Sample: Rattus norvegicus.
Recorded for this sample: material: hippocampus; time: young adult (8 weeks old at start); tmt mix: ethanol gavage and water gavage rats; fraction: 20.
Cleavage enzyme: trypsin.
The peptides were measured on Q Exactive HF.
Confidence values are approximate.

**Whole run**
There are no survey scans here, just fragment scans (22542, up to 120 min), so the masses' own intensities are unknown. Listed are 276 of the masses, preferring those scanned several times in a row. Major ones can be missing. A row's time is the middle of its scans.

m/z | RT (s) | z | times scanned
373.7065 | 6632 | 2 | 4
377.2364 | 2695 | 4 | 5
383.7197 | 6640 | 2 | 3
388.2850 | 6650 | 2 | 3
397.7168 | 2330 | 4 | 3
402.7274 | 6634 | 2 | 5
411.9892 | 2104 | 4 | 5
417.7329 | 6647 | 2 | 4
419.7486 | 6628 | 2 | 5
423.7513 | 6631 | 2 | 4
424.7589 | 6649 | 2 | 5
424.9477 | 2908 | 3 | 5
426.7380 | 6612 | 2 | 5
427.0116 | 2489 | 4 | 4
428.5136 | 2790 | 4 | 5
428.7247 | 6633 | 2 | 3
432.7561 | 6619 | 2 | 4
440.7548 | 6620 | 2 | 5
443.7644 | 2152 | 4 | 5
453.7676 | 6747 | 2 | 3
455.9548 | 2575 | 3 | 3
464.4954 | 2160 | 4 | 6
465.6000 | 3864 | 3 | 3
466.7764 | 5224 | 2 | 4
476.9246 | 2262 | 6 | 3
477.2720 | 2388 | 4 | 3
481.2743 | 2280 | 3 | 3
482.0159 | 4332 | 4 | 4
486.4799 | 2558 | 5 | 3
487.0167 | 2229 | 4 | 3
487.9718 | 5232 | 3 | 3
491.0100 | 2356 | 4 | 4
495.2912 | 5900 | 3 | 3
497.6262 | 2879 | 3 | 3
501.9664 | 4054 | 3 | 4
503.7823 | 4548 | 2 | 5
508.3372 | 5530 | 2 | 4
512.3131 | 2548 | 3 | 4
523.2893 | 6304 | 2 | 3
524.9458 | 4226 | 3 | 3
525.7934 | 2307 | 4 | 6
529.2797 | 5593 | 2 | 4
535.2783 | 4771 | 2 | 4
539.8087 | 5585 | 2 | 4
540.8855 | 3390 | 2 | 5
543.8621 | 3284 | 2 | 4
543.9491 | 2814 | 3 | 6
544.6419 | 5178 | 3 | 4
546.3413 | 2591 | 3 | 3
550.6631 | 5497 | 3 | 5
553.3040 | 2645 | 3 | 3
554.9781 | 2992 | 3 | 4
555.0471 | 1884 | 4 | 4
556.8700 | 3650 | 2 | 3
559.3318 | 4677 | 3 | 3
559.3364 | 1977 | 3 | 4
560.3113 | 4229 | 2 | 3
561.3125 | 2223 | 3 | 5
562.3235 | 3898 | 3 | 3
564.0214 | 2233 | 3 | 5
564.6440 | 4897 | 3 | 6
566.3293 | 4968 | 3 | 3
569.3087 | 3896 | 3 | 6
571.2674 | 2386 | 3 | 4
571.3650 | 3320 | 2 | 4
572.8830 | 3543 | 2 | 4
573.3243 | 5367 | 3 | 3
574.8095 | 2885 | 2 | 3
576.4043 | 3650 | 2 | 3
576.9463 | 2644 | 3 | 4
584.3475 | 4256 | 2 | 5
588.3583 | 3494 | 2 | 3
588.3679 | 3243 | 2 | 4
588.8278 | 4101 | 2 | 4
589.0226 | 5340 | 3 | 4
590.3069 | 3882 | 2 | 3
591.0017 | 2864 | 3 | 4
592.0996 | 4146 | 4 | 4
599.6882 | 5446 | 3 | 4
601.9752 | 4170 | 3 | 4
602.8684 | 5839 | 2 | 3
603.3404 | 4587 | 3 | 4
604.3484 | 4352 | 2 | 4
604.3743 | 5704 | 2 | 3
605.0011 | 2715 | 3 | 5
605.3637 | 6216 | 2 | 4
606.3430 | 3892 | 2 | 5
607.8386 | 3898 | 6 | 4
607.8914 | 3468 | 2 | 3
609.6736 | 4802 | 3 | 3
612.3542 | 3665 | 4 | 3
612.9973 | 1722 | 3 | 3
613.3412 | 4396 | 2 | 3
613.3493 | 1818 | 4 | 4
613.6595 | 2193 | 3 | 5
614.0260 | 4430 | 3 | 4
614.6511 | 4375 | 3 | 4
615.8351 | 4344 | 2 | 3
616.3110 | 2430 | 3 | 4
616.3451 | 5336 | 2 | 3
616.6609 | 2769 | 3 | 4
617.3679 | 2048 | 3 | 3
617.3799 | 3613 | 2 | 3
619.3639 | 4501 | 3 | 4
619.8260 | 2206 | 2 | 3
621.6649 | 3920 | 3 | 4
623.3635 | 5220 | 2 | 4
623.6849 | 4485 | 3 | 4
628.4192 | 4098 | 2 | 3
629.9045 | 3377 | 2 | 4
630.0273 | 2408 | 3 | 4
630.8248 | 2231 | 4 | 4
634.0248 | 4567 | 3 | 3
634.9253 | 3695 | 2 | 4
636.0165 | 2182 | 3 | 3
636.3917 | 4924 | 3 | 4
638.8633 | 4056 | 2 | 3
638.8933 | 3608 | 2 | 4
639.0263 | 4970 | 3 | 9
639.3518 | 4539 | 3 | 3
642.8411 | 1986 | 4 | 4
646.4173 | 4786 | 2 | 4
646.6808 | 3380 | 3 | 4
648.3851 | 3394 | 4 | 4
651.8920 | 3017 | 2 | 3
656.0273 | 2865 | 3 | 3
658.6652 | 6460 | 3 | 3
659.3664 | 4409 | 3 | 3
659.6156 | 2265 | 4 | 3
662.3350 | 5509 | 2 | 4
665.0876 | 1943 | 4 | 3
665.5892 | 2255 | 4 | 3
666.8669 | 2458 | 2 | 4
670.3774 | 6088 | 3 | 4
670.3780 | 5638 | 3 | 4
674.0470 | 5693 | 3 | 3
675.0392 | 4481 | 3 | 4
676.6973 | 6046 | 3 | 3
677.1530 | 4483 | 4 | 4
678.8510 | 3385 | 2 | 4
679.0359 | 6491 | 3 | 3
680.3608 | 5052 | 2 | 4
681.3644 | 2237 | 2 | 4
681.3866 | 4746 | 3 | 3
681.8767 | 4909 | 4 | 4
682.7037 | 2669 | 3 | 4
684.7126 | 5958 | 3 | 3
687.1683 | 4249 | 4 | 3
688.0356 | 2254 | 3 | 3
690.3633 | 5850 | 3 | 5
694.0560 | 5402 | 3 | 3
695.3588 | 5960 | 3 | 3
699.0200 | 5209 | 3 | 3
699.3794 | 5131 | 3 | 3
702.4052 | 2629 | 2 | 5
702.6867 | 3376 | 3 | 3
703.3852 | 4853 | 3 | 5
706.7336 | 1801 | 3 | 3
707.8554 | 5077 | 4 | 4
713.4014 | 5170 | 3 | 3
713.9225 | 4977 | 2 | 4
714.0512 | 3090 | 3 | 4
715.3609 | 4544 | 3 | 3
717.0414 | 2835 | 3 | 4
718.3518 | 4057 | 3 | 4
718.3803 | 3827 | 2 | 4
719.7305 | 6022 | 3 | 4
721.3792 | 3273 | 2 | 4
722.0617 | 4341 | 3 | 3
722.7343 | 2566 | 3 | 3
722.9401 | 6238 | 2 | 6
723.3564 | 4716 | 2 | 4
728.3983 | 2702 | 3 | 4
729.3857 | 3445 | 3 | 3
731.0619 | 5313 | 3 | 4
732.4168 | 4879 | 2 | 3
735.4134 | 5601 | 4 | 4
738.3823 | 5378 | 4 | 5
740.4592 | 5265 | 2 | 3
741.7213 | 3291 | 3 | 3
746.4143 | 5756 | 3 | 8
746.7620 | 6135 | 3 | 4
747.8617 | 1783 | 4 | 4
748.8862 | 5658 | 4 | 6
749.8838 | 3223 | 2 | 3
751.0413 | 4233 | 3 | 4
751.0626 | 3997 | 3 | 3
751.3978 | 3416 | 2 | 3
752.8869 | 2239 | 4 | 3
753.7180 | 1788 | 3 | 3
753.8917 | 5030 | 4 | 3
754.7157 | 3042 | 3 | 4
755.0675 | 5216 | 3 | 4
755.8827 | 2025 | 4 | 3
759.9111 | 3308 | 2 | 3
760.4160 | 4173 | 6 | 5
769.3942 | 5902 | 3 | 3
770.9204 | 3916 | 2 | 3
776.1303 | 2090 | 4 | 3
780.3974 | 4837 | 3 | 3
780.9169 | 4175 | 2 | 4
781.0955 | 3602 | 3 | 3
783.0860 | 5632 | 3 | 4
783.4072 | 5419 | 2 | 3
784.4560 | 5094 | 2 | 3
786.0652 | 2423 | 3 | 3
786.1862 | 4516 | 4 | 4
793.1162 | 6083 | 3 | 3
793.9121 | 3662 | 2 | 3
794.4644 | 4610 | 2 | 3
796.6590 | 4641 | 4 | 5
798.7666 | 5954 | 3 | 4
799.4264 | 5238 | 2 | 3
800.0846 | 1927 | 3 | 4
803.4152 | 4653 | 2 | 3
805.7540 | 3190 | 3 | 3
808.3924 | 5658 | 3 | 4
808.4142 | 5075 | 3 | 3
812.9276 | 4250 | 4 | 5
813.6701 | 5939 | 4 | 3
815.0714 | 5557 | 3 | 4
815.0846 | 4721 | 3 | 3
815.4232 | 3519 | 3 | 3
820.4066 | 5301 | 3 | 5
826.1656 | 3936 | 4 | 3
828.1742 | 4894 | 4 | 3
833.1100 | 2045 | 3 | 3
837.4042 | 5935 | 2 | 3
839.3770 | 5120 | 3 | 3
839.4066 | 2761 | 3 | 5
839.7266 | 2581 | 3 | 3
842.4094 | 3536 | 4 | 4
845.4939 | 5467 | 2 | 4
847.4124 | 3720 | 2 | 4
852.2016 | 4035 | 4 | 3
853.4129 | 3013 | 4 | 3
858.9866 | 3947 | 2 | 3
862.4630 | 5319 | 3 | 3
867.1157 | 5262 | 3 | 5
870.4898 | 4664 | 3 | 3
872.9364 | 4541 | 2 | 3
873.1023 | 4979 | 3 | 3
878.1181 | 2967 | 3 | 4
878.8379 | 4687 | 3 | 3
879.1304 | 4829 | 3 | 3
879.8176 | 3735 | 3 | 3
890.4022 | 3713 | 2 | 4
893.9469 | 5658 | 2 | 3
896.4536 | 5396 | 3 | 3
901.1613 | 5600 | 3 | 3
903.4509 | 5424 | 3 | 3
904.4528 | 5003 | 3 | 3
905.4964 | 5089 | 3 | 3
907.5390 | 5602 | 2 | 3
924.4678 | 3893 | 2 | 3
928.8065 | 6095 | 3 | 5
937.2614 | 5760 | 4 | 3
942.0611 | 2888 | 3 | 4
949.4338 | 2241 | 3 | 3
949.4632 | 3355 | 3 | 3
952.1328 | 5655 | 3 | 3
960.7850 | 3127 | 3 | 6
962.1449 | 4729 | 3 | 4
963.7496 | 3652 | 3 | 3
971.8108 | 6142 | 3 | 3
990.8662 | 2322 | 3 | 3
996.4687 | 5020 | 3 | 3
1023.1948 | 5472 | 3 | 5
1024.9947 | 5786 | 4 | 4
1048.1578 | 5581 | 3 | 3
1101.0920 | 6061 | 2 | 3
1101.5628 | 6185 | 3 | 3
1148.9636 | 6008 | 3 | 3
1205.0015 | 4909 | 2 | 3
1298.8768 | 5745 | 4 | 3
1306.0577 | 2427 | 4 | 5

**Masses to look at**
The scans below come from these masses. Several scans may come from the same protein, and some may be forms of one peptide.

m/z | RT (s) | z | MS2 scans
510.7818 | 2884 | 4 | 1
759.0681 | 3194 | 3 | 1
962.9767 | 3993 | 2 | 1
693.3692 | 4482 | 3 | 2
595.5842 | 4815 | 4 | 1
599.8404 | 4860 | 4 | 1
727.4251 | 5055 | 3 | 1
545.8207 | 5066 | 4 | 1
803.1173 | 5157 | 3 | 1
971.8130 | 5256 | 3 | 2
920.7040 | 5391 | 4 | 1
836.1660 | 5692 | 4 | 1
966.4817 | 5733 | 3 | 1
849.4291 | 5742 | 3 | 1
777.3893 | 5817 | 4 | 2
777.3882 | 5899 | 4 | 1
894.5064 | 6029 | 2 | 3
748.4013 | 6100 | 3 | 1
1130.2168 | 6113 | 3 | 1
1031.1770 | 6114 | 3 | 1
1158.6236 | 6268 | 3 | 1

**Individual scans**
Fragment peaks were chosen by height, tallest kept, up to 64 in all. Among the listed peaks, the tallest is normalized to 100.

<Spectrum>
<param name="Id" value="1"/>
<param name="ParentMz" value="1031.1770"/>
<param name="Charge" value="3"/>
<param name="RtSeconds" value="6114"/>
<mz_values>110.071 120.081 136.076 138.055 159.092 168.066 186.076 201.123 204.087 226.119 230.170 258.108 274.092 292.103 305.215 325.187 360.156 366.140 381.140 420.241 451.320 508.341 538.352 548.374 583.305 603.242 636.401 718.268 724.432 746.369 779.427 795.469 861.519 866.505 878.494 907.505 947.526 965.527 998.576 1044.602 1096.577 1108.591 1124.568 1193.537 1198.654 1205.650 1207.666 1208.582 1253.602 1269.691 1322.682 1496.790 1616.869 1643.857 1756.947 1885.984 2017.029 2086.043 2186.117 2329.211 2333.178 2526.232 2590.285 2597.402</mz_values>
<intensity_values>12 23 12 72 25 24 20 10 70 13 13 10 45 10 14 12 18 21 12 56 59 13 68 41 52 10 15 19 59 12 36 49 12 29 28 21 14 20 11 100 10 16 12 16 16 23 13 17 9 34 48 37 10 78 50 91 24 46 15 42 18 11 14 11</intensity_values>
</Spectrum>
Matches:
* [TMTpro]-N[Deamidated]YPVVSIEDPFDQDDWAAWSK[TMTpro] [99%]
Interpreted peaks:
mz,ion
451.320,y1 +K[TMTpro]
538.352,y2 +S
724.432,y3 +W
795.469,y4 +A
866.505,y5 +A
420.241,b1 +[TMTpro]-N[Deamidated]
583.305,b2 +Y
779.427,b4 +PV
878.494,b5 +V
965.527,b6 +S
1322.682,b9 +IED
360.156,internal-DPF
603.242,internal-PFDQD
718.268,internal-PFDQDD
120.081,imm(F)
136.076,imm(Y)
159.092,imm(W)
305.215,cleaved tag

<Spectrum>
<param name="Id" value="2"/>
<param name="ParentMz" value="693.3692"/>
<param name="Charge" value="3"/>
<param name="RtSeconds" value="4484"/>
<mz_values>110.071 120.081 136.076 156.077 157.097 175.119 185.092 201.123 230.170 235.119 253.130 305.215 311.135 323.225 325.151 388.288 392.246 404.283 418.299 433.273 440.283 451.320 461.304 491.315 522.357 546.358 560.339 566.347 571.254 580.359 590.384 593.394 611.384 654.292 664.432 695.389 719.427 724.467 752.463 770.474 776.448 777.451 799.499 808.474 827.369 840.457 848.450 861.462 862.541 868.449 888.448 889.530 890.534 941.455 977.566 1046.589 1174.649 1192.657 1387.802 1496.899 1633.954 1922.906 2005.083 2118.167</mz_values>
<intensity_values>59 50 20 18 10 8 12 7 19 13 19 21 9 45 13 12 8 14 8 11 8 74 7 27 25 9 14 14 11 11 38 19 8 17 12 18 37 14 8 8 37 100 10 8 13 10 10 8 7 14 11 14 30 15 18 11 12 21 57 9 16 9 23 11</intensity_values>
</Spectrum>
Matches:
* [TMTpro]-SVVEGISSQPGSSPSGTVV [90%]
Interpreted peaks:
mz,ion
392.246,b1 +[TMTpro]-S
491.315,b2 +V
590.384,b3 +V
719.427,b4 +E
776.448,b5 +G
889.530,b6 +I
305.215,cleaved tag

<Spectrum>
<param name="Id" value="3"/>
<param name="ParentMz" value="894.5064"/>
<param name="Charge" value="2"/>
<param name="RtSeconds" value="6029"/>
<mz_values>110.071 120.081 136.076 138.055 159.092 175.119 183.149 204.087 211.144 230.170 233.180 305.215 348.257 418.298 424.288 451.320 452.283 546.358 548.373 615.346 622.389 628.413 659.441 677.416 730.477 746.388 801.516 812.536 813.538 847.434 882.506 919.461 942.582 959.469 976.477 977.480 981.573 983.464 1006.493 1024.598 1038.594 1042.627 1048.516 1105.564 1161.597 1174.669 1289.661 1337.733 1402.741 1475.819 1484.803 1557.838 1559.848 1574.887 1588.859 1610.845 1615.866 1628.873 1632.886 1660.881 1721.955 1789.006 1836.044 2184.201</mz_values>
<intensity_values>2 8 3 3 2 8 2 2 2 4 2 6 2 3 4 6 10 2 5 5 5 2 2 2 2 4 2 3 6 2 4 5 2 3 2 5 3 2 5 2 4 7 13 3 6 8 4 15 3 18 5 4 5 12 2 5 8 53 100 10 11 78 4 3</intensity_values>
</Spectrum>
Matches:
* [TMTpro]-FYMTEAIQLIVR [90%]
Interpreted peaks:
mz,ion
175.119,y1 +R
628.413,y5
812.536,y7 +AI
1042.627,y9 +TE
452.283,b1 +[TMTpro]-F
615.346,b2 +Y
746.388,b3 +M
847.434,b4 +T
976.477,b5 +E
424.288,a1
120.081,imm(F)
136.076,imm(Y)
305.215,cleaved tag

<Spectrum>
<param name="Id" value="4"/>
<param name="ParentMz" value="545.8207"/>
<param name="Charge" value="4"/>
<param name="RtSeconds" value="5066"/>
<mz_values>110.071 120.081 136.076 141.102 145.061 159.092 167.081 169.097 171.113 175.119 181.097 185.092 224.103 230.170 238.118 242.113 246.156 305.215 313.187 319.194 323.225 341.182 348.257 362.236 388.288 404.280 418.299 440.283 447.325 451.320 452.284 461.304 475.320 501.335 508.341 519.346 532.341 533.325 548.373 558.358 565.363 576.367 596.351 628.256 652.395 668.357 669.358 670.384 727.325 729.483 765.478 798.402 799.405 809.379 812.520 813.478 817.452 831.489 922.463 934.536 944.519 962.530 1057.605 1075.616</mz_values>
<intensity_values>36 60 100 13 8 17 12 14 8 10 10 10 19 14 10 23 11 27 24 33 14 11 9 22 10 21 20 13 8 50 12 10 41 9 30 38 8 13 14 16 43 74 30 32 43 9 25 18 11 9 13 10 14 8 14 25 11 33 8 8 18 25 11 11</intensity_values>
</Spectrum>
Matches:
* [TMTpro]-GLTPTGMLPSGVLSGGK[TMTpro] [99%]
Interpreted peaks:
mz,ion
451.320,y1 +K[TMTpro]
508.341,y2 +G
565.363,y3 +G
652.395,y4 +S
765.478,y5 +L
362.236,b1 +[TMTpro]-G
475.320,b2 +L
576.367,b3 +T
831.489,b6 +PTG
962.530,b7 +M
1075.616,b8 +L
452.284,y7-H2O(2+)
558.358,b3-H2O
813.478,b6-H2O
944.519,b7-H2O
1057.605,b8-H2O
447.325,a2
548.373,a3
934.536,a7
224.103,internal-PSG-H2O
242.113,internal-PSG
341.182,internal-PSGV
305.215,cleaved tag

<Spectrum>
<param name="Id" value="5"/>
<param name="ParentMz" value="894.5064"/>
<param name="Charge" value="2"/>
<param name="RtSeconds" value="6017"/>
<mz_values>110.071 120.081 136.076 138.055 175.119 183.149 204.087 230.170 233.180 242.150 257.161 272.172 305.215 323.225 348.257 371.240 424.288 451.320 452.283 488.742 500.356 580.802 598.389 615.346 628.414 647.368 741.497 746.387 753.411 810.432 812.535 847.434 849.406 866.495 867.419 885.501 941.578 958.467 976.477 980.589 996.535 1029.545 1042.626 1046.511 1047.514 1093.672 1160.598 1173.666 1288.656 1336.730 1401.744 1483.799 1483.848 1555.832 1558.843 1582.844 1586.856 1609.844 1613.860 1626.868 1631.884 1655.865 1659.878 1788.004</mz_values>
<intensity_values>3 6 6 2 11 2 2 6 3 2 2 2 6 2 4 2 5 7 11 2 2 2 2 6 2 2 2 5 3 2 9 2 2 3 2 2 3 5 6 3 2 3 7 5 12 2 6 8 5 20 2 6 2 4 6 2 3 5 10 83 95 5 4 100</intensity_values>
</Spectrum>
The same precursor as scan 3 and at about the same time. Recurring here: that scan's b2, b3, b4, b5, y1, y5, y7 and y9.
Matches:
* [TMTpro]-FYMTEAIQLIVR [99%]
Interpreted peaks:
mz,ion
175.119,y1 +R
500.356,y4 +LIV
628.414,y5 +Q
741.497,y6 +I
812.535,y7 +A
941.578,y8 +E
1042.626,y9 +T
1173.666,y10 +M
1336.730,y11 +Y
452.283,b1 +[TMTpro]-F
615.346,b2 +Y
746.387,b3 +M
847.434,b4 +T
976.477,b5 +E
1047.514,b6 +A
1160.598,b7 +I
1288.656,b8 +Q
1401.744,b9 +L
257.161,y2-NH3
958.467,b5-H2O
424.288,a1
885.501,p-H2O(2+)
1788.004,p
120.081,imm(F)
136.076,imm(Y)
305.215,cleaved tag

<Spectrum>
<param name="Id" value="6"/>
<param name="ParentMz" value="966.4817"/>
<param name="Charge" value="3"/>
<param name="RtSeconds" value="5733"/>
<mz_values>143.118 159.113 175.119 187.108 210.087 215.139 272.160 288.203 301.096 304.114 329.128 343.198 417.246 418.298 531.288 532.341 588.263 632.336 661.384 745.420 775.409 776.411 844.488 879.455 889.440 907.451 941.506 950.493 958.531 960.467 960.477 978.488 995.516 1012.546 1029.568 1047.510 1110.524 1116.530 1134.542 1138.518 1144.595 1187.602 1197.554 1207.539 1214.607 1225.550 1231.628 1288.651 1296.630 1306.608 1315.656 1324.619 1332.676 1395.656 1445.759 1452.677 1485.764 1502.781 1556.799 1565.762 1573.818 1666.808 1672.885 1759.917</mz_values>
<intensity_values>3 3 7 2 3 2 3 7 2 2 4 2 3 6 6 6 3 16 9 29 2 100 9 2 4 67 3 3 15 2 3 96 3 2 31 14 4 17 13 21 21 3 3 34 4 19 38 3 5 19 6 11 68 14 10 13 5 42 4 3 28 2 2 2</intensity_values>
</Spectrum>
Matches:
* [TMTpro]-LNEDMAC[Carbamidomethyl]SVAGITSDANVLTNELR [99%]
Interpreted peaks:
mz,ion
175.119,y1 +R
288.203,y2 +L
417.246,y3 +E
531.288,y4 +N
632.336,y5 +T
745.420,y6 +L
844.488,y7 +V
958.531,y8 +N
1029.568,y9 +A
1144.595,y10 +D
1231.628,y11 +S
1332.676,y12 +T
1445.759,y13 +I
1502.781,y14 +G
1573.818,y15 +A
1672.885,y16 +V
1759.917,y17 +S
960.477,y18(2+) +C[Carbamidomethyl]
418.298,b1 +[TMTpro]-L
532.341,b2 +N
661.384,b3 +E
776.411,b4 +D
907.451,b5 +M
978.488,b6 +A
1138.518,b7 +C[Carbamidomethyl]
1225.550,b8 +S
1324.619,b9 +V
1395.656,b10 +A
1452.677,b11 +G
1565.762,b12 +I
1666.808,b13 +T
941.506,y8-NH3
1012.546,y9-NH3
1214.607,y11-NH3
1315.656,y12-NH3
1485.764,y14-NH3
1556.799,y15-NH3
1110.524,y21-NH3(2+)
889.440,b5-H2O
1207.539,b8-H2O
1306.608,b9-H2O
879.455,a5
950.493,a6
1197.554,a8
1296.630,a9
159.113,internal-SV-CO
187.108,internal-SV
215.139,internal-IT
272.160,internal-GIT
304.114,internal-TSD
343.198,internal-AGIT

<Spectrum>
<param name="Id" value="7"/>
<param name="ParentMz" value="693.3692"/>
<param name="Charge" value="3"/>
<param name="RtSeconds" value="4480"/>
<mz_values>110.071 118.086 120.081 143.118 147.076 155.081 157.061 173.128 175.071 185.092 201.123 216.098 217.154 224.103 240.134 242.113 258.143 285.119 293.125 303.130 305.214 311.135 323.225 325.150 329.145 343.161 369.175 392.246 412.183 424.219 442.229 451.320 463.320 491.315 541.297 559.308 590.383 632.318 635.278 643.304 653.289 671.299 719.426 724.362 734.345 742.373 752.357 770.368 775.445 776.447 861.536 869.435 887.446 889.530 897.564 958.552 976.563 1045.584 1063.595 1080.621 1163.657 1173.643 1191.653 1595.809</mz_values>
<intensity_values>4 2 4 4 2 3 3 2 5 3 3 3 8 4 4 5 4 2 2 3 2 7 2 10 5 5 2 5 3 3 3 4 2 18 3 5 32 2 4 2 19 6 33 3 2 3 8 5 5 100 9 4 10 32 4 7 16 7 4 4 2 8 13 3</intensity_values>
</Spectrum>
Same precursor as scan 2 and at about the same time. The peaks in common include that scan's b1, b2, b3, b4, b5 and b6.
Matches:
* [TMTpro]-SVVEGISSQPGSSPSGTVV [99%]
Interpreted peaks:
mz,ion
118.086,y1 +V
217.154,y2 +V
559.308,y6
887.446,y10
392.246,b1 +[TMTpro]-S
491.315,b2 +V
590.383,b3 +V
719.426,b4 +E
776.447,b5 +G
889.530,b6 +I
976.563,b7 +S
1063.595,b8 +S
1191.653,b9 +Q
541.297,y6-H2O
869.435,y10-H2O
958.552,b7-H2O
1045.584,b8-H2O
1173.643,b9-H2O
463.320,a2
861.536,a6
1163.657,a9
147.076,internal-SS-CO
155.081,internal-PG
157.061,internal-SS-H2O
173.128,internal-IS-CO
175.071,internal-SS
185.092,internal-SP
201.123,internal-IS
216.098,internal-SQ
224.103,internal-PGS-H2O
240.134,internal-GIS-H2O
242.113,internal-PGS
258.143,internal-GIS
285.119,internal-SSQ-H2O
303.130,internal-SSQ
329.145,internal-PGSS
343.161,internal-PSGT
442.229,internal-PSGTV
305.214,cleaved tag

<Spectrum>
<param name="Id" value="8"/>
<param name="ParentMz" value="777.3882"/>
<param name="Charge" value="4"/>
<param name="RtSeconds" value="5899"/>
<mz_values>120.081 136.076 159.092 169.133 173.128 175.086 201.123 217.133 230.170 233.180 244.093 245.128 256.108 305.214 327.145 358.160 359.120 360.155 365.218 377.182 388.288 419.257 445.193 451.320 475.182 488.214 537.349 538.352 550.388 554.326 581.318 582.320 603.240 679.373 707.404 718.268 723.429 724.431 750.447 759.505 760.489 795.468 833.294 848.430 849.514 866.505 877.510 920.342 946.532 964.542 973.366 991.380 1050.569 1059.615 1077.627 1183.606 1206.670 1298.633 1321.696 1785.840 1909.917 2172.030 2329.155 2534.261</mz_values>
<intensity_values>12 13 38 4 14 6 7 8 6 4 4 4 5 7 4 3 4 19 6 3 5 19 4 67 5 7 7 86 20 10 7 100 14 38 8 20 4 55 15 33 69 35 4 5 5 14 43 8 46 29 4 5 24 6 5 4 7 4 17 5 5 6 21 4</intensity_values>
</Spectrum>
Relative to scan 1, the neutral mass is about 15.01 Da heavier. Recurring here: scan 1's y1, y2, y3, y4 and y5.
Matches:
* [TMTpro]-NYPVVSIEDPFDQDDW[Oxidation]AAWSK[TMTpro] [75%]
Interpreted peaks:
mz,ion
451.320,y1 +K[TMTpro]
538.352,y2 +S
724.431,y3 +W
795.468,y4 +A
866.505,y5 +A
1183.606,y7 +DW[Oxidation]
1298.633,y8 +D
1785.840,y12
419.257,b1 +[TMTpro]-N
582.320,b2 +Y
679.373,b3 +P
877.510,b5 +VV
964.542,b6 +S
1077.627,b7 +I
1206.670,b8 +E
1321.696,b9 +D
707.404,y3-NH3
1050.569,y6-H2O
946.532,b6-H2O
1059.615,b7-H2O
554.326,a2
849.514,a5
173.128,internal-SI-CO
201.123,internal-SI
217.133,internal-PF-CO
244.093,internal-DQ
245.128,internal-PF
358.160,internal-IED
359.120,internal-DQD
360.155,internal-DPF
445.193,internal-SIED
475.182,internal-DPFD
488.214,internal-PFDQ
603.240,internal-PFDQD
718.268,internal-PFDQDD
120.081,imm(F)
136.076,imm(Y)
159.092,imm(W)
305.214,cleaved tag

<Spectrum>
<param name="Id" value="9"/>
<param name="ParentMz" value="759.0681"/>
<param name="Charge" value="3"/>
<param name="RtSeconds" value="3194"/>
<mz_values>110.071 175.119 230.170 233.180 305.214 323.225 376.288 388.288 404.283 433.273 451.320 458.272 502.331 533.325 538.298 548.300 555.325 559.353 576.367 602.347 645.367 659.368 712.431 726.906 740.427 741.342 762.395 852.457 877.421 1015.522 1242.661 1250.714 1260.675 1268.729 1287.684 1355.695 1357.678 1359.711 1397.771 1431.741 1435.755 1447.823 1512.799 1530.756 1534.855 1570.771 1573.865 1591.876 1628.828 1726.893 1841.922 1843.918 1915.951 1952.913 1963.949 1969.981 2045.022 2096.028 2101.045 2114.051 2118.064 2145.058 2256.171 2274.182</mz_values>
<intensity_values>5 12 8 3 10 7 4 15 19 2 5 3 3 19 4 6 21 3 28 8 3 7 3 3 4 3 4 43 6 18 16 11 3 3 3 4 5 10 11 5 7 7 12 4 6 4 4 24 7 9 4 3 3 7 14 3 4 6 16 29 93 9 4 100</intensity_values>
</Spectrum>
Matches:
* [TMTpro]-VEC[Trioxidation]GSK[TMTpro]YPEAPPSVR [90%]
Interpreted peaks:
mz,ion
175.119,y1 +R
458.272,y4 +PSV
555.325,y5 +P
852.457,y8 +PEA
1015.522,y9 +Y
1447.823,y10 +K[TMTpro]
1534.855,y11 +S
1591.876,y12 +G
404.283,b1 +[TMTpro]-V
533.325,b2 +E
741.342,b4 +C[Trioxidation]G
1260.675,b6 +SK[TMTpro]
538.298,y5-NH3
1573.865,y12-H2O
1242.661,b6-H2O
376.288,a1
740.427,internal-GSK[TMTpro]Y
305.214,cleaved tag

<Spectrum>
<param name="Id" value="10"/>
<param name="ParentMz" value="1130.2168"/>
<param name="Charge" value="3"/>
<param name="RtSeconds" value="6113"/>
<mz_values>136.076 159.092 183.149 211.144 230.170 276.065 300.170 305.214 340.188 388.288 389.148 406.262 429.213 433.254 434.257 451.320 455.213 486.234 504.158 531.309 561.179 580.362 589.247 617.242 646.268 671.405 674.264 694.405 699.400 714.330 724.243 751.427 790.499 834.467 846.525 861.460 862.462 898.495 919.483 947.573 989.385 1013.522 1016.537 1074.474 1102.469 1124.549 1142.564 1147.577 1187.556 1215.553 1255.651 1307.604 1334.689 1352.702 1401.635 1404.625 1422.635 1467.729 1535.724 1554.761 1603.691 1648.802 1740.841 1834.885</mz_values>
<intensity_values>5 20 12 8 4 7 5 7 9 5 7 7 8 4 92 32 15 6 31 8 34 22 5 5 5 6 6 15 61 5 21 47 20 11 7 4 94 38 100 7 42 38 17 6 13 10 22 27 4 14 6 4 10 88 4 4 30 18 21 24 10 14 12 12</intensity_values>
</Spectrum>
Matches:
* [TMTpro]-EPPAYGPMC[Carbamidomethyl]DILWSDPLEDFGNEK[TMTpro] [99%]
Interpreted peaks:
mz,ion
451.320,y1 +K[TMTpro]
580.362,y2 +E
694.405,y3 +N
751.427,y4 +G
898.495,y5 +F
1013.522,y6 +D
1142.564,y7 +E
1255.651,y8 +L
1352.702,y9 +P
1467.729,y10 +D
1554.761,y11 +S
1740.841,y12 +W
434.257,b1 +[TMTpro]-E
531.309,b2 +P
699.400,b4 +PA
862.462,b5 +Y
919.483,b6 +G
1016.537,b7 +P
1147.577,b8 +M
1307.604,b9 +C[Carbamidomethyl]
1422.635,b10 +D
1535.724,b11 +I
1648.802,b12 +L
1834.885,b13 +W
1334.689,y9-H2O
1404.625,b10-H2O
406.262,a1
671.405,a4
834.467,a5
1124.549,p-NH3(3+)
183.149,internal-PL-CO
211.144,internal-PL
276.065,internal-C[Carbamidomethyl]D
300.170,internal-LW
340.188,internal-PLE
389.148,internal-C[Carbamidomethyl]DI
429.213,internal-PPAY
455.213,internal-DPLE
486.234,internal-PPAYG
504.158,internal-PMC[Carbamidomethyl]D
617.242,internal-PMC[Carbamidomethyl]DI
136.076,imm(Y)
159.092,imm(W)
305.214,cleaved tag

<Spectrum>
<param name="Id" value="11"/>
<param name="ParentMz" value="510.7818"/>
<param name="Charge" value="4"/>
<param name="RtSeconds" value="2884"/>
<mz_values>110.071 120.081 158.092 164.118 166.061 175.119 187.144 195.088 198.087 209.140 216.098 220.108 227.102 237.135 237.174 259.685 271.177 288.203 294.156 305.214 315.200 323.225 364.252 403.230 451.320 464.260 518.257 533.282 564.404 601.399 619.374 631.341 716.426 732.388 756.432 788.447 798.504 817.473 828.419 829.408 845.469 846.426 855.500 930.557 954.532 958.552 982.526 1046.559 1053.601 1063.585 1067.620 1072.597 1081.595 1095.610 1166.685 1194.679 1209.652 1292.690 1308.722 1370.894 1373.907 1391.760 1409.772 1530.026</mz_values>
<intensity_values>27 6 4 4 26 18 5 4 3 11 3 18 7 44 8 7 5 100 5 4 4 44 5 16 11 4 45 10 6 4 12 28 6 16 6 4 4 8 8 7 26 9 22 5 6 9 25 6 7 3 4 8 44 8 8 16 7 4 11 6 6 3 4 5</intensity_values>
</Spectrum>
Matches:
* [TMTpro]-VHGGLSPEINTLDDIR [99%]
Interpreted peaks:
mz,ion
175.119,y1 +R
288.203,y2 +I
403.230,y3 +D
518.257,y4 +D
631.341,y5 +L
732.388,y6 +T
846.426,y7 +N
271.177,b2(2+) +[TMTpro]-VH
855.500,b6
1081.595,b8 +PE
1194.679,b9 +I
1308.722,b10 +N
1409.772,b11 +T
158.092,y1-NH3
828.419,y7-H2O
829.408,y7-NH3
1063.585,b8-H2O
1391.760,b11-H2O
1053.601,a8
1166.685,a9
195.088,internal-HG
198.087,internal-NT-H2O
216.098,internal-NT
227.102,internal-PE
110.071,imm(H)
305.214,cleaved tag

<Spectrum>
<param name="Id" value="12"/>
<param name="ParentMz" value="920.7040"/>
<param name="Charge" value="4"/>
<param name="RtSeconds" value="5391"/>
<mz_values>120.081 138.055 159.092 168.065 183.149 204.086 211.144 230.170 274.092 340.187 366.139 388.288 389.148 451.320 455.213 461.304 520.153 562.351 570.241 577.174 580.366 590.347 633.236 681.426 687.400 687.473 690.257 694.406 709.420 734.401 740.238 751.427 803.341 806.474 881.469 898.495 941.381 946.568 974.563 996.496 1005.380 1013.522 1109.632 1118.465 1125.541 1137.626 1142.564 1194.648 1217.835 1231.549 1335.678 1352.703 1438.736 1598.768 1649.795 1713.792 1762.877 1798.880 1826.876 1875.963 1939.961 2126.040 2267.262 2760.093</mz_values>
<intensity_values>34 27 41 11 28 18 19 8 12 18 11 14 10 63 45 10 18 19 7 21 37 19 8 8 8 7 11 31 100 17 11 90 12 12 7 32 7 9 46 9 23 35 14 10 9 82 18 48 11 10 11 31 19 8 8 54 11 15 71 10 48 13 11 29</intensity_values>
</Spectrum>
Against scan 10, this peptide measures about 291.16 Da heavier. Shared peaks include that scan's y1, y2, y3, y4, y5, y6, y7 and y9. Moved by the same mass: scan 10's b8 to 1438.736 (b10 here), b9 to 1598.768 (b11 here), b10 to 1713.792 (b12 here), b11 to 1826.876 (b13 here), b12 to 1939.961 (b14 here).
Matches:
* FK[TMTpro]EPPAYGPM[Oxidation]C[Carbamidomethyl]DILWSDPLEDFGNEK[TMTpro] [75%]
* FK[TMTpro]EPPAYGP[Oxidation]MC[Carbamidomethyl]DILWSDPLEDFGNEK[TMTpro] [20%]
The doubt is over which residue is modified.
Interpreted peaks, assuming the first:
mz,ion
451.320,y1 +K[TMTpro]
580.366,y2 +E
694.406,y3 +N
751.427,y4 +G
898.495,y5 +F
1013.522,y6 +D
1142.564,y7 +E
1352.703,y9 +PL
709.420,b3 +FK[TMTpro]E
806.474,b4 +P
974.563,b6 +PA
1137.626,b7 +Y
1194.648,b8 +G
1438.736,b10 +PM[Oxidation]
1598.768,b11 +C[Carbamidomethyl]
1713.792,b12 +D
1826.876,b13 +I
1939.961,b14 +L
2126.040,b15 +W
562.351,y2-H2O
734.401,y4-NH3
881.469,y5-NH3
996.496,y6-NH3
1125.541,y7-NH3
1335.678,y9-NH3
1649.795,b12-CH4SO
1762.877,b13-CH4SO
1875.963,b14-CH4SO
681.426,a3
946.568,a6
1109.632,a7
1798.880,a13
183.149,internal-PL-CO
211.144,internal-PL
340.187,internal-PLE
389.148,internal-C[Carbamidomethyl]DI
455.213,internal-DPLE
520.153,internal-PM[Oxidation]C[Carbamidomethyl]D
633.236,internal-PM[Oxidation]C[Carbamidomethyl]DI
120.081,imm(F)
159.092,imm(W)

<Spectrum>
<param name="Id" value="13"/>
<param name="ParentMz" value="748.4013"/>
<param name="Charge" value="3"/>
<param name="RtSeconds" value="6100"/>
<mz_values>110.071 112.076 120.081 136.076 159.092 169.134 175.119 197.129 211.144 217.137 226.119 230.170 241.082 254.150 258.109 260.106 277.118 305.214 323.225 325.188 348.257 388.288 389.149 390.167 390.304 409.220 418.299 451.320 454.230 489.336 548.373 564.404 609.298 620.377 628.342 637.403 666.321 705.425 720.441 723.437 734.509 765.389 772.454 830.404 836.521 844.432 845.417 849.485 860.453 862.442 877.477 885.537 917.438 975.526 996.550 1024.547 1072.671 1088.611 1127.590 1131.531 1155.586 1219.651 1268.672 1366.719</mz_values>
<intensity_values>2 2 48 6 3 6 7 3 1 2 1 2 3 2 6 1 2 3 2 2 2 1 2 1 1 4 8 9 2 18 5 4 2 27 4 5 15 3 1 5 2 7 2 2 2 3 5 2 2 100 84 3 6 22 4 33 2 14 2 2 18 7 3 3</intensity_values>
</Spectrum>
Matches:
* [TMTpro]-LAMQEFMILPVGAESFR [99%]
Interpreted peaks:
mz,ion
175.119,y1 +R
409.220,y3 +SF
609.298,y5 +AE
666.321,y6 +G
765.389,y7 +V
862.442,y8 +P
975.526,y9 +L
1088.611,y10 +I
1219.651,y11 +M
1366.719,y12 +F
418.299,b1 +[TMTpro]-L
489.336,b2 +A
620.377,b3 +M
877.477,b5 +QE
1024.547,b6 +F
1155.586,b7 +M
1268.672,b8 +I
844.432,y8-H2O
845.417,y8-NH3
860.453,b5-NH3
390.304,a1
849.485,a5
996.550,a6
1127.590,a7
169.134,internal-PV-CO
197.129,internal-PV
211.144,internal-LP
254.150,internal-PVG
258.109,internal-QE
260.106,internal-MQ
277.118,internal-EF
325.188,internal-PVGA
389.149,internal-MQE
454.230,internal-PVGAE
120.081,imm(F)
305.214,cleaved tag

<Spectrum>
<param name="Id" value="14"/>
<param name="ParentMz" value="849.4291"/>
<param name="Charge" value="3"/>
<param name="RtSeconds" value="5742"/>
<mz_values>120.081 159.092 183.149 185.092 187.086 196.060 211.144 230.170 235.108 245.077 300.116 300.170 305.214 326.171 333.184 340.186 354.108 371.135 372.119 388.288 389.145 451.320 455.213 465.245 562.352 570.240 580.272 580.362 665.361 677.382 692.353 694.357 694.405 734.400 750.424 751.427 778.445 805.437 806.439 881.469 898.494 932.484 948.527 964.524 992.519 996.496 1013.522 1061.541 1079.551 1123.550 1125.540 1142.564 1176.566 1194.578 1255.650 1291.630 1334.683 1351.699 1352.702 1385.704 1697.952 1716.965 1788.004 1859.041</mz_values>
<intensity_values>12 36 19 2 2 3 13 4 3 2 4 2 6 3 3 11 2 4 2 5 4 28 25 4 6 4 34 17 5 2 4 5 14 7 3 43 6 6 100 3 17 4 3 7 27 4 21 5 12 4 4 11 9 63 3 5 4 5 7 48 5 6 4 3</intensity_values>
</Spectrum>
Compared with scan 10, the neutral mass is about 842.36 Da lighter. The peaks in common include scan 10's y2, y3, y4, y5, y6, y7, y8 and y9. Moved by the same mass: that scan's b9 to 465.245 (b1 here), b10 to 580.272 (b2 here), b12 to 806.439 (b4 here), b13 to 992.519 (b5 here).
Matches:
* [TMTpro]-C[Carbamidomethyl]DILWSDPLEDFGNEK[TMTpro] [99%]
Interpreted peaks:
mz,ion
451.320,y1 +K[TMTpro]
580.362,y2 +E
694.405,y3 +N
751.427,y4 +G
898.494,y5 +F
1013.522,y6 +D
1142.564,y7 +E
1255.650,y8 +L
1352.702,y9 +P
465.245,b1 +[TMTpro]-C[Carbamidomethyl]
580.272,b2 +D
806.439,b4 +IL
992.519,b5 +W
1079.551,b6 +S
1194.578,b7 +D
1291.630,b8 +P
562.352,y2-H2O
677.382,y3-NH3
734.400,y4-NH3
881.469,y5-NH3
996.496,y6-NH3
1125.540,y7-NH3
1334.683,y9-H2O
1061.541,b6-H2O
1176.566,b7-H2O
665.361,a3
778.445,a4
964.524,a5
183.149,internal-PL-CO
211.144,internal-PL
245.077,internal-ED
300.116,internal-SDP
300.170,internal-LW
326.171,internal-DPL
340.186,internal-PLE
371.135,internal-WSD-H2O
389.145,internal-WSD
455.213,internal-DPLE
120.081,imm(F)
159.092,imm(W)
305.214,cleaved tag

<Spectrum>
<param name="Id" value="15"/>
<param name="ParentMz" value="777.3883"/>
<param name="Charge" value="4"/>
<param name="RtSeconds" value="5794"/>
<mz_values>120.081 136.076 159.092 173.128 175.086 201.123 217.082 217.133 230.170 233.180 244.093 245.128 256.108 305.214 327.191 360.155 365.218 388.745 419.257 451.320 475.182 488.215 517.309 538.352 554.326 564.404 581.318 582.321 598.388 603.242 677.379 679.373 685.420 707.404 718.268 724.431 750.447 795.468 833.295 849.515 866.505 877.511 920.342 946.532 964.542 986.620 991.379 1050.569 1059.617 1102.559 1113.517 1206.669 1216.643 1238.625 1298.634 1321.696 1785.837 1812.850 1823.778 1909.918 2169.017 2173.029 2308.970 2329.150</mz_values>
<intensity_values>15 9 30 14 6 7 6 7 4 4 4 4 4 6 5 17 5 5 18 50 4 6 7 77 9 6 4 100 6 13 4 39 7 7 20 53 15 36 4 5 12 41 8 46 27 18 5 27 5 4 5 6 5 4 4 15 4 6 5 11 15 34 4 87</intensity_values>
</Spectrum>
Relative to scan 1, the neutral mass is about 15.01 Da heavier. Shared peaks include that scan's y1, y2, y3, y4 and y5.
Matches:
* [TMTpro]-NYPVVSIEDPFDQDDW[Oxidation]AAWSK[TMTpro] [70%]
Interpreted peaks:
mz,ion
451.320,y1 +K[TMTpro]
538.352,y2 +S
724.431,y3 +W
795.468,y4 +A
866.505,y5 +A
1298.634,y8 +DDW[Oxidation]
1785.837,y12
419.257,b1 +[TMTpro]-N
582.321,b2 +Y
679.373,b3 +P
877.511,b5 +VV
964.542,b6 +S
1206.669,b8 +IE
1321.696,b9 +D
707.404,y3-NH3
1050.569,y6-H2O
946.532,b6-H2O
1059.617,b7-H2O
554.326,a2
849.515,a5
173.128,internal-SI-CO
201.123,internal-SI
217.133,internal-PF-CO
244.093,internal-DQ
245.128,internal-PF
360.155,internal-DPF
475.182,internal-DPFD
488.215,internal-PFDQ
603.242,internal-PFDQD
718.268,internal-PFDQDD
120.081,imm(F)
136.076,imm(Y)
159.092,imm(W)
305.214,cleaved tag

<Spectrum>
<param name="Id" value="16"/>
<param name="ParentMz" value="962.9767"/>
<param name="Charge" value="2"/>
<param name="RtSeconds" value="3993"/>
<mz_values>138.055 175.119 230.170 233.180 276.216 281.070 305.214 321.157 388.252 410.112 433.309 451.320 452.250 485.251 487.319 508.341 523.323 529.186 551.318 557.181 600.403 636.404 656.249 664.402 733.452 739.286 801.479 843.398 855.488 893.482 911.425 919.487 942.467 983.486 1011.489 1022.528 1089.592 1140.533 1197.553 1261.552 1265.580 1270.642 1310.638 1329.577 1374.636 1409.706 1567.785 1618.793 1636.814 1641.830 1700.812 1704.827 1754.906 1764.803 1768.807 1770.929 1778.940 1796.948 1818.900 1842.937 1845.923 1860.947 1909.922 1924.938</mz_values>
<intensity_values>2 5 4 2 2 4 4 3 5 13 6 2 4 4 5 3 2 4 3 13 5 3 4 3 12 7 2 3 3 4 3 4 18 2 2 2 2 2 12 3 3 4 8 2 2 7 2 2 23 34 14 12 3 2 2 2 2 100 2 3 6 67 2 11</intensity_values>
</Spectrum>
Matches:
* [TMTpro]-M[Oxidation]VIGM[Oxidation]DVAASEFYR [90%]
Interpreted peaks:
mz,ion
175.119,y1 +R
485.251,y3 +FY
843.398,y7
942.467,y8 +V
1261.552,y11 +GM[Oxidation]D
1374.636,y12 +I
452.250,b1 +[TMTpro]-M[Oxidation]
551.318,b2 +V
664.402,b3 +I
983.486,b6 +GM[Oxidation]D
321.157,y2-NH3
1140.533,y10-CH4SO
1197.553,y11-CH4SO
1310.638,y12-CH4SO
1409.706,y13-CH4SO
487.319,b2-CH4SO
600.403,b3-CH4SO
919.487,b6-CH4SO
1089.592,b8-CH4SO
523.323,a2
636.404,a3
1924.938,p
305.214,cleaved tag

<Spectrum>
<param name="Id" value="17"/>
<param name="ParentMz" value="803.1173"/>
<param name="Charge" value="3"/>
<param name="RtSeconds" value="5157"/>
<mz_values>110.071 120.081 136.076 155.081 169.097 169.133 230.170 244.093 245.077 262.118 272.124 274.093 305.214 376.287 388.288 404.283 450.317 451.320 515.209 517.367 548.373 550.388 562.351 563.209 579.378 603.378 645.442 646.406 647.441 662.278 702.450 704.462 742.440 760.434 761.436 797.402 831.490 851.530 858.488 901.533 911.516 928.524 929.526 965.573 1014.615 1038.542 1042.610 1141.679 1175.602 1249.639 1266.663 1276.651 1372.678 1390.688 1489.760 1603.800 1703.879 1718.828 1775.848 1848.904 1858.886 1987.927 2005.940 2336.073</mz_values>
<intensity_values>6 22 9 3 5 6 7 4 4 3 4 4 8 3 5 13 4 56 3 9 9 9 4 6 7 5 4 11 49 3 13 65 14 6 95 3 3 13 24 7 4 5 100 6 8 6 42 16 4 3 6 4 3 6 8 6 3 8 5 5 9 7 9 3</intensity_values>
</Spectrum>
Matches:
* [TMTpro]-VLEDPAIVGDENFGPVK[TMTpro] [99%]
Interpreted peaks:
mz,ion
451.320,y1 +K[TMTpro]
550.388,y2 +V
647.441,y3 +P
704.462,y4 +G
851.530,y5 +F
965.573,y6 +N
1266.663,y9 +GDE
404.283,b1 +[TMTpro]-V
517.367,b2 +L
646.406,b3 +E
761.436,b4 +D
858.488,b5 +P
929.526,b6 +A
1042.610,b7 +I
1141.679,b8 +V
1703.879,b13
1249.639,y9-NH3
911.516,b6-H2O
376.287,a1
901.533,a6
1014.615,a7
155.081,internal-GP
169.097,internal-PA
244.093,internal-EN
245.077,internal-ED
262.118,internal-NF
272.124,internal-VGD
120.081,imm(F)
305.214,cleaved tag

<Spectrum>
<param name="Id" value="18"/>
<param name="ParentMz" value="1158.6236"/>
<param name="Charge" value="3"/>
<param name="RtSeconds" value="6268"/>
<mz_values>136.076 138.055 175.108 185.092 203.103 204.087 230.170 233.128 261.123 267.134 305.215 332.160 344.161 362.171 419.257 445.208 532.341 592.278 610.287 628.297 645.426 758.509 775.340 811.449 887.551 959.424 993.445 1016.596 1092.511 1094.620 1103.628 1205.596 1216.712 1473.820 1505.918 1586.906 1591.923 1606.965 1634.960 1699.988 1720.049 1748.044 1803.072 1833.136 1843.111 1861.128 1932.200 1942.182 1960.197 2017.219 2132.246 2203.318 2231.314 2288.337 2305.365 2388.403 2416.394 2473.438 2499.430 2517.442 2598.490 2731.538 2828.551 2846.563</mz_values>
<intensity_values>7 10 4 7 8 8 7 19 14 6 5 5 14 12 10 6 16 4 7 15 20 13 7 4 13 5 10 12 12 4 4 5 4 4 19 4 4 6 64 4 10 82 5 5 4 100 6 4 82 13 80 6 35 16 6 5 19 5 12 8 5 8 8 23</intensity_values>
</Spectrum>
Matches:
* [TMTpro]-NIILEEGK[TMTpro]EILVGDVGQTVDDPYTTF [99%]
Interpreted peaks:
mz,ion
267.134,y2 +TF
628.297,y5 +PYT
419.257,b1 +[TMTpro]-N
532.341,b2 +I
645.426,b3 +I
758.509,b4 +L
887.551,b5 +E
1016.596,b6 +E
1505.918,b8 +GK[TMTpro]
1634.960,b9 +E
1748.044,b10 +I
1861.128,b11 +L
1960.197,b12 +V
2017.219,b13 +G
2132.246,b14 +D
2231.314,b15 +V
2288.337,b16 +G
2416.394,b17 +Q
2517.442,b18 +T
2731.538,b20 +VD
2846.563,b21 +D
610.287,y5-H2O
1843.111,b11-H2O
1942.182,b12-H2O
2499.430,b18-H2O
2598.490,b19-H2O
2828.551,b21-H2O
1606.965,a9
1720.049,a10
1833.136,a11
1932.200,a12
2203.318,a15
2388.403,a17
175.108,internal-TT-CO
185.092,internal-TT-H2O
203.103,internal-TT
233.128,internal-PY-CO
261.123,internal-PY
344.161,internal-PYT-H2O
362.171,internal-PYT
136.076,imm(Y)
305.215,cleaved tag

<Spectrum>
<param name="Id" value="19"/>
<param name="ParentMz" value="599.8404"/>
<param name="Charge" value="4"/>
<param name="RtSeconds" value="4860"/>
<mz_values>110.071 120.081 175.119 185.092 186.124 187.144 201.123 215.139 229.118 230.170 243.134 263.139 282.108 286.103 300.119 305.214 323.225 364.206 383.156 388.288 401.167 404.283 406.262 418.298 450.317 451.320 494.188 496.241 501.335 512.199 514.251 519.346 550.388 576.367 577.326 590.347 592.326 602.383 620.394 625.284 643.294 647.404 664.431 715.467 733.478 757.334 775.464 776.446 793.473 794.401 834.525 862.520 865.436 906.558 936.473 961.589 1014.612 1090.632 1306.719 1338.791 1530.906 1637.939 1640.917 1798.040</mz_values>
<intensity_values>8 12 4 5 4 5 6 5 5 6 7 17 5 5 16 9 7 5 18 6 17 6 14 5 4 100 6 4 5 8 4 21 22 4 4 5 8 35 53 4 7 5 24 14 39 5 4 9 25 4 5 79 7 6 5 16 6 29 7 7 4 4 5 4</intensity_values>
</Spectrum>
Matches:
* [TMTpro]-TITLEVEPSDTIENVK[TMTpro] [99%]
Interpreted peaks:
mz,ion
451.320,y1 +K[TMTpro]
550.388,y2 +V
664.431,y3 +N
793.473,y4 +E
906.558,y5 +I
1306.719,y9
406.262,b1 +[TMTpro]-T
519.346,b2 +I
620.394,b3 +T
733.478,b4 +L
862.520,b5 +E
961.589,b6 +V
1090.632,b7 +E
647.404,y3-NH3
775.464,y4-H2O
776.446,y4-NH3
501.335,b2-H2O
602.383,b3-H2O
715.467,b4-H2O
834.525,a5
185.092,internal-PS
187.144,internal-IT-CO
201.123,internal-EV-CO
215.139,internal-IT
229.118,internal-EV
243.134,internal-LE
282.108,internal-PSD-H2O
300.119,internal-PSD
401.167,internal-PSDT
514.251,internal-PSDTI
643.294,internal-PSDTIE
305.214,cleaved tag

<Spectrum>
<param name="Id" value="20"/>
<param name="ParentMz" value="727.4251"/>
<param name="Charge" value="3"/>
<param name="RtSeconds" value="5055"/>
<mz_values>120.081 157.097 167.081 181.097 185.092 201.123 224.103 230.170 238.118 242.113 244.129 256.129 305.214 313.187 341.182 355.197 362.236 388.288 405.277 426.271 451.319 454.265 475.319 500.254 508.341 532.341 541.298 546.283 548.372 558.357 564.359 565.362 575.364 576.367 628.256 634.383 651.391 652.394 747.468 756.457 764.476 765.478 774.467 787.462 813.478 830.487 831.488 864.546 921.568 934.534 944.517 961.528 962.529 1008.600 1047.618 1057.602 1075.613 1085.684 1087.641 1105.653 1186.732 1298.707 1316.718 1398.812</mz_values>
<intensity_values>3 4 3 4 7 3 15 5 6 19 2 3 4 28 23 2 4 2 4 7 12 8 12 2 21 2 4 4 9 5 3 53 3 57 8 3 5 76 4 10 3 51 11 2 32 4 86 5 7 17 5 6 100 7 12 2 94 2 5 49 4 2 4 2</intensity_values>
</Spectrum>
The same neutral mass as scan 4, at another charge and at about the same time. The peaks in common include that scan's b6, b7, b8, y1, y2, y3, y4 and y5.
Matches:
* [TMTpro]-GLTPTGMLPSGVLSGGK[TMTpro] [99%]
Interpreted peaks:
mz,ion
451.319,y1 +K[TMTpro]
508.341,y2 +G
565.362,y3 +G
652.394,y4 +S
765.478,y5 +L
864.546,y6 +V
921.568,y7 +G
1008.600,y8 +S
1105.653,y9 +P
362.236,b1 +[TMTpro]-G
475.319,b2 +L
576.367,b3 +T
774.467,b5 +PT
831.488,b6 +G
962.529,b7 +M
1075.613,b8 +L
1316.718,b11 +PSG
634.383,y4-H2O
747.468,y5-H2O
1087.641,y9-H2O
558.357,b3-H2O
756.457,b5-H2O
813.478,b6-H2O
944.517,b7-H2O
1057.602,b8-H2O
1298.707,b11-H2O
548.372,a3
934.534,a7
1047.618,a8
157.097,internal-GV
167.081,internal-PS-H2O
185.092,internal-PS
201.123,internal-LS
224.103,internal-PSG-H2O
238.118,internal-PTG-H2O
242.113,internal-PSG
244.129,internal-SGV
256.129,internal-PTG
341.182,internal-PSGV
355.197,internal-LPSG
454.265,internal-PSGVL
500.254,internal-PTGML
541.298,internal-PSGVLS
305.214,cleaved tag

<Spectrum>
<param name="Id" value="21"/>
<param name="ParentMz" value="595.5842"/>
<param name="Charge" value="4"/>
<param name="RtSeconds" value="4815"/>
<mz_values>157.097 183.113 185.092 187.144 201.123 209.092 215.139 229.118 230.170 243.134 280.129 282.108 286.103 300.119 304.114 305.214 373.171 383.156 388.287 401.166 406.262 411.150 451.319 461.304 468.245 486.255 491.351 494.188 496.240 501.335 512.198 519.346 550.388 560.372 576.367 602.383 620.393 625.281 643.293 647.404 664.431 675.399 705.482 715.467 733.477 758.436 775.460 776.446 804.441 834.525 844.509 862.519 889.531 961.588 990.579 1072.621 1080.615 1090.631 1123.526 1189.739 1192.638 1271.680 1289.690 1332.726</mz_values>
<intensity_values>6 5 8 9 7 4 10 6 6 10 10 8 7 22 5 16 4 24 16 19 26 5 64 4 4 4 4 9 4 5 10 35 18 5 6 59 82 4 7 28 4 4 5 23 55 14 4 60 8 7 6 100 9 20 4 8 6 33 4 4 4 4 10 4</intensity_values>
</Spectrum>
Compared with scan 19, the neutral mass is about 17.02 Da lighter. Shared peaks include that scan's b2, b3, b4, b5, b6, b7, y1 and y2. Moved by the same mass: scan 19's y3 to 647.404, y4 to 776.446, y5 to 889.531, y9 to 1289.690.
Matches:
* [TMTpro]-TITLEVEPSDTIEN[Ammonia-loss]VK[TMTpro] [70%]
Interpreted peaks:
mz,ion
451.319,y1 +K[TMTpro]
550.388,y2 +V
647.404,y3 +N[Ammonia-loss]
776.446,y4 +E
889.531,y5 +I
990.579,y6 +T
1192.638,y8 +SD
1289.690,y9 +P
406.262,b1 +[TMTpro]-T
519.346,b2 +I
620.393,b3 +T
733.477,b4 +L
862.519,b5 +E
961.588,b6 +V
1090.631,b7 +E
758.436,y4-H2O
1271.680,y9-H2O
501.335,b2-H2O
602.383,b3-H2O
715.467,b4-H2O
844.509,b5-H2O
1072.621,b7-H2O
491.351,a2
705.482,a4
834.525,a5
157.097,internal-PS-CO
185.092,internal-PS
187.144,internal-IT-CO
201.123,internal-EV-CO
215.139,internal-IT
229.118,internal-EV
243.134,internal-LE
282.108,internal-PSD-H2O
286.103,internal-SDT-H2O
300.119,internal-PSD
304.114,internal-SDT
401.166,internal-PSDT
643.293,internal-PSDTIE
305.214,cleaved tag

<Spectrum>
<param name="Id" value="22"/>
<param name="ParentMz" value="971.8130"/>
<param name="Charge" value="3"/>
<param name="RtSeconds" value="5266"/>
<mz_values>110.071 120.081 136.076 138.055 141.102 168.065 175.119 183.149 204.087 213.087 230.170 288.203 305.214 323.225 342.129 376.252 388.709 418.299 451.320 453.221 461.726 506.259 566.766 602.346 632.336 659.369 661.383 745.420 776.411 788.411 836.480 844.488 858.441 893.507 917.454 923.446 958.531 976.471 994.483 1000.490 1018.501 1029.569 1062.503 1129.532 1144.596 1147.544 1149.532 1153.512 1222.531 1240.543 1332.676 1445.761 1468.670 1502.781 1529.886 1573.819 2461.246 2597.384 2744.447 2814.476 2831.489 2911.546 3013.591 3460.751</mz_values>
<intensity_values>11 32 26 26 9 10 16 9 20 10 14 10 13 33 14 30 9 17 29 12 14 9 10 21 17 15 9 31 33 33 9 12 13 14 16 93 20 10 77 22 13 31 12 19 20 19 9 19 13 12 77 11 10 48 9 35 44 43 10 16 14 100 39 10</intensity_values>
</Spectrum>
Relative to scan 6, this peptide measures about 15.99 Da heavier. The peaks in common include scan 6's y7, y8, y9, y10, y12, y13, y14 and y15. Shifted by that mass: that scan's b5 to 923.446, b6 to 994.483, b11 to 1468.670.
Matches:
* [TMTpro]-LNEDM[Oxidation]AC[Carbamidomethyl]SVAGITSDANVLTNELR [99%]
Interpreted peaks:
mz,ion
175.119,y1 +R
288.203,y2 +L
632.336,y5 +TNE
745.420,y6 +L
844.488,y7 +V
958.531,y8 +N
1029.569,y9 +A
1144.596,y10 +D
1332.676,y12 +TS
1445.761,y13 +I
1502.781,y14 +G
1573.819,y15 +A
418.299,b1 +[TMTpro]-L
661.383,b3 +NE
776.411,b4 +D
923.446,b5 +M[Oxidation]
994.483,b6 +A
1468.670,b11
976.471,b6-H2O
305.214,cleaved tag

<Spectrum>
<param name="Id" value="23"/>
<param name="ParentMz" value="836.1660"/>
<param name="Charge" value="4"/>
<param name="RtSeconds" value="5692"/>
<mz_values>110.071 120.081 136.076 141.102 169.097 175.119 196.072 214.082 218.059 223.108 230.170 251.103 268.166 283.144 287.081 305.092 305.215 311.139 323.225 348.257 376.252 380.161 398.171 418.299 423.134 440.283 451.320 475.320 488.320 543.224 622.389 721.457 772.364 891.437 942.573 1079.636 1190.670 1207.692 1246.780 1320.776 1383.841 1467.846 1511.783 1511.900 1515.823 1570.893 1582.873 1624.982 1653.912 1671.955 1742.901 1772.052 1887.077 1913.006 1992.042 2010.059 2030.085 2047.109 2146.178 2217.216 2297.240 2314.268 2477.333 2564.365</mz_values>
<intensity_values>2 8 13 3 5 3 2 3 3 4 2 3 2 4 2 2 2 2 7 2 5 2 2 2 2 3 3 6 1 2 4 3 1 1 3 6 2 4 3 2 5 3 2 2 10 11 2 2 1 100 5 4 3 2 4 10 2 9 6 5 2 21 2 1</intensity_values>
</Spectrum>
Matches:
* [TMTpro]-GC[Carbamidomethyl]SYFYSYPAVC[Carbamidomethyl]DFLQHNNLLSILR [99%]
Interpreted peaks:
mz,ion
175.119,y1 +R
488.320,y4 +SIL
942.573,y8
1079.636,y9 +H
1207.692,y10 +Q
1320.776,y11 +L
1467.846,y12 +F
1582.873,y13 +D
1742.901,y14 +C[Carbamidomethyl]
1913.006,y16 +AV
2010.059,y17 +P
772.364,b4
1190.670,y10-NH3
1992.042,y17-H2O
268.166,internal-PAV
380.161,internal-SYF-H2O
398.171,internal-SYF
423.134,internal-C[Carbamidomethyl]DF
543.224,internal-PAVC[Carbamidomethyl]D
110.071,imm(H)
120.081,imm(F)
136.076,imm(Y)
305.215,cleaved tag

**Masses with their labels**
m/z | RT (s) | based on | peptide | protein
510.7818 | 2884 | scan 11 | [TMTpro]-VHGGLSPEINTLDDIR | Ppp3ca
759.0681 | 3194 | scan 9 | [TMTpro]-VEC[Trioxidation]GSK[TMTpro]YPEAPPSVR | Ube2v2
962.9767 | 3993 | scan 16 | [TMTpro]-M[Oxidation]VIGM[Oxidation]DVAASEFYR | Eno2
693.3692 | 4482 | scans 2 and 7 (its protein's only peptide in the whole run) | [TMTpro]-SVVEGISSQPGSSPSGTVV | RCG53561, isoform CRA_a (A6J8J3) (rests on one peptide)
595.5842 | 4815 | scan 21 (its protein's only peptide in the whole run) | [TMTpro]-TITLEVEPSDTIEN[Ammonia-loss]VK[TMTpro] (uncertain) | Rps27a (or a close relative), if the peptide is right (rests on one peptide)
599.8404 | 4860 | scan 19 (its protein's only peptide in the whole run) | [TMTpro]-TITLEVEPSDTIENVK[TMTpro] | Rps27a (or a close relative) (rests on one peptide)
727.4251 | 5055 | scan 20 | [TMTpro]-GLTPTGMLPSGVLSGGK[TMTpro] | Ppp3ca
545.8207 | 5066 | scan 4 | [TMTpro]-GLTPTGMLPSGVLSGGK[TMTpro] | Ppp3ca
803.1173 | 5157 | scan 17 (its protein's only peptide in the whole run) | [TMTpro]-VLEDPAIVGDENFGPVK[TMTpro] | Nadk (rests on one peptide)
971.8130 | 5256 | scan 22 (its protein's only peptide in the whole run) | [TMTpro]-LNEDM[Oxidation]AC[Carbamidomethyl]SVAGITSDANVLTNELR | Psma4 (rests on one peptide)
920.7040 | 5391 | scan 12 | FK[TMTpro]EPPAYGPM[Oxidation]C[Carbamidomethyl]DILWSDPLEDFGNEK[TMTpro] (site uncertain) | Ppp3ca
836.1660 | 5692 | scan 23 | [TMTpro]-GC[Carbamidomethyl]SYFYSYPAVC[Carbamidomethyl]DFLQHNNLLSILR | Ppp3ca
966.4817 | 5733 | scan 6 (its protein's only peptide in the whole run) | [TMTpro]-LNEDMAC[Carbamidomethyl]SVAGITSDANVLTNELR | Psma4 (rests on one peptide)
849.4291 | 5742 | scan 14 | [TMTpro]-C[Carbamidomethyl]DILWSDPLEDFGNEK[TMTpro] | Ppp3ca
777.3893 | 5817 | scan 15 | [TMTpro]-NYPVVSIEDPFDQDDW[Oxidation]AAWSK[TMTpro] (uncertain) | Eno2, if the peptide is right
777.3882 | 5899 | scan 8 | [TMTpro]-NYPVVSIEDPFDQDDW[Oxidation]AAWSK[TMTpro] (uncertain) | Eno2, if the peptide is right
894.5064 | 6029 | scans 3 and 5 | [TMTpro]-FYMTEAIQLIVR | Pgm1
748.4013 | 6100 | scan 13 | [TMTpro]-LAMQEFMILPVGAESFR | Eno2
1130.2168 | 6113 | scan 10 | [TMTpro]-EPPAYGPMC[Carbamidomethyl]DILWSDPLEDFGNEK[TMTpro] | Ppp3ca
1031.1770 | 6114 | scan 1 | [TMTpro]-N[Deamidated]YPVVSIEDPFDQDDWAAWSK[TMTpro] | Eno2
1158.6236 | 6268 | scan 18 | [TMTpro]-NIILEEGK[TMTpro]EILVGDVGQTVDDPYTTF | Cfl1

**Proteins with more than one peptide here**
- Scans 1, 13 and 16: 3 peptides of Gamma-enolase (Eno2, P07323). These scans cover residues 163-179, 240-253 and 286-306 of its 434 residues. Scans 8 and 15 may belong here too.
- Scans 4, 10, 11, 12, 14, 20 and 23: 6 peptides of Protein phosphatase 3 catalytic subunit alpha (Ppp3ca, P63329). These scans cover residues 198-213, 218-243, 255-279 and 425-441 of its 521 residues.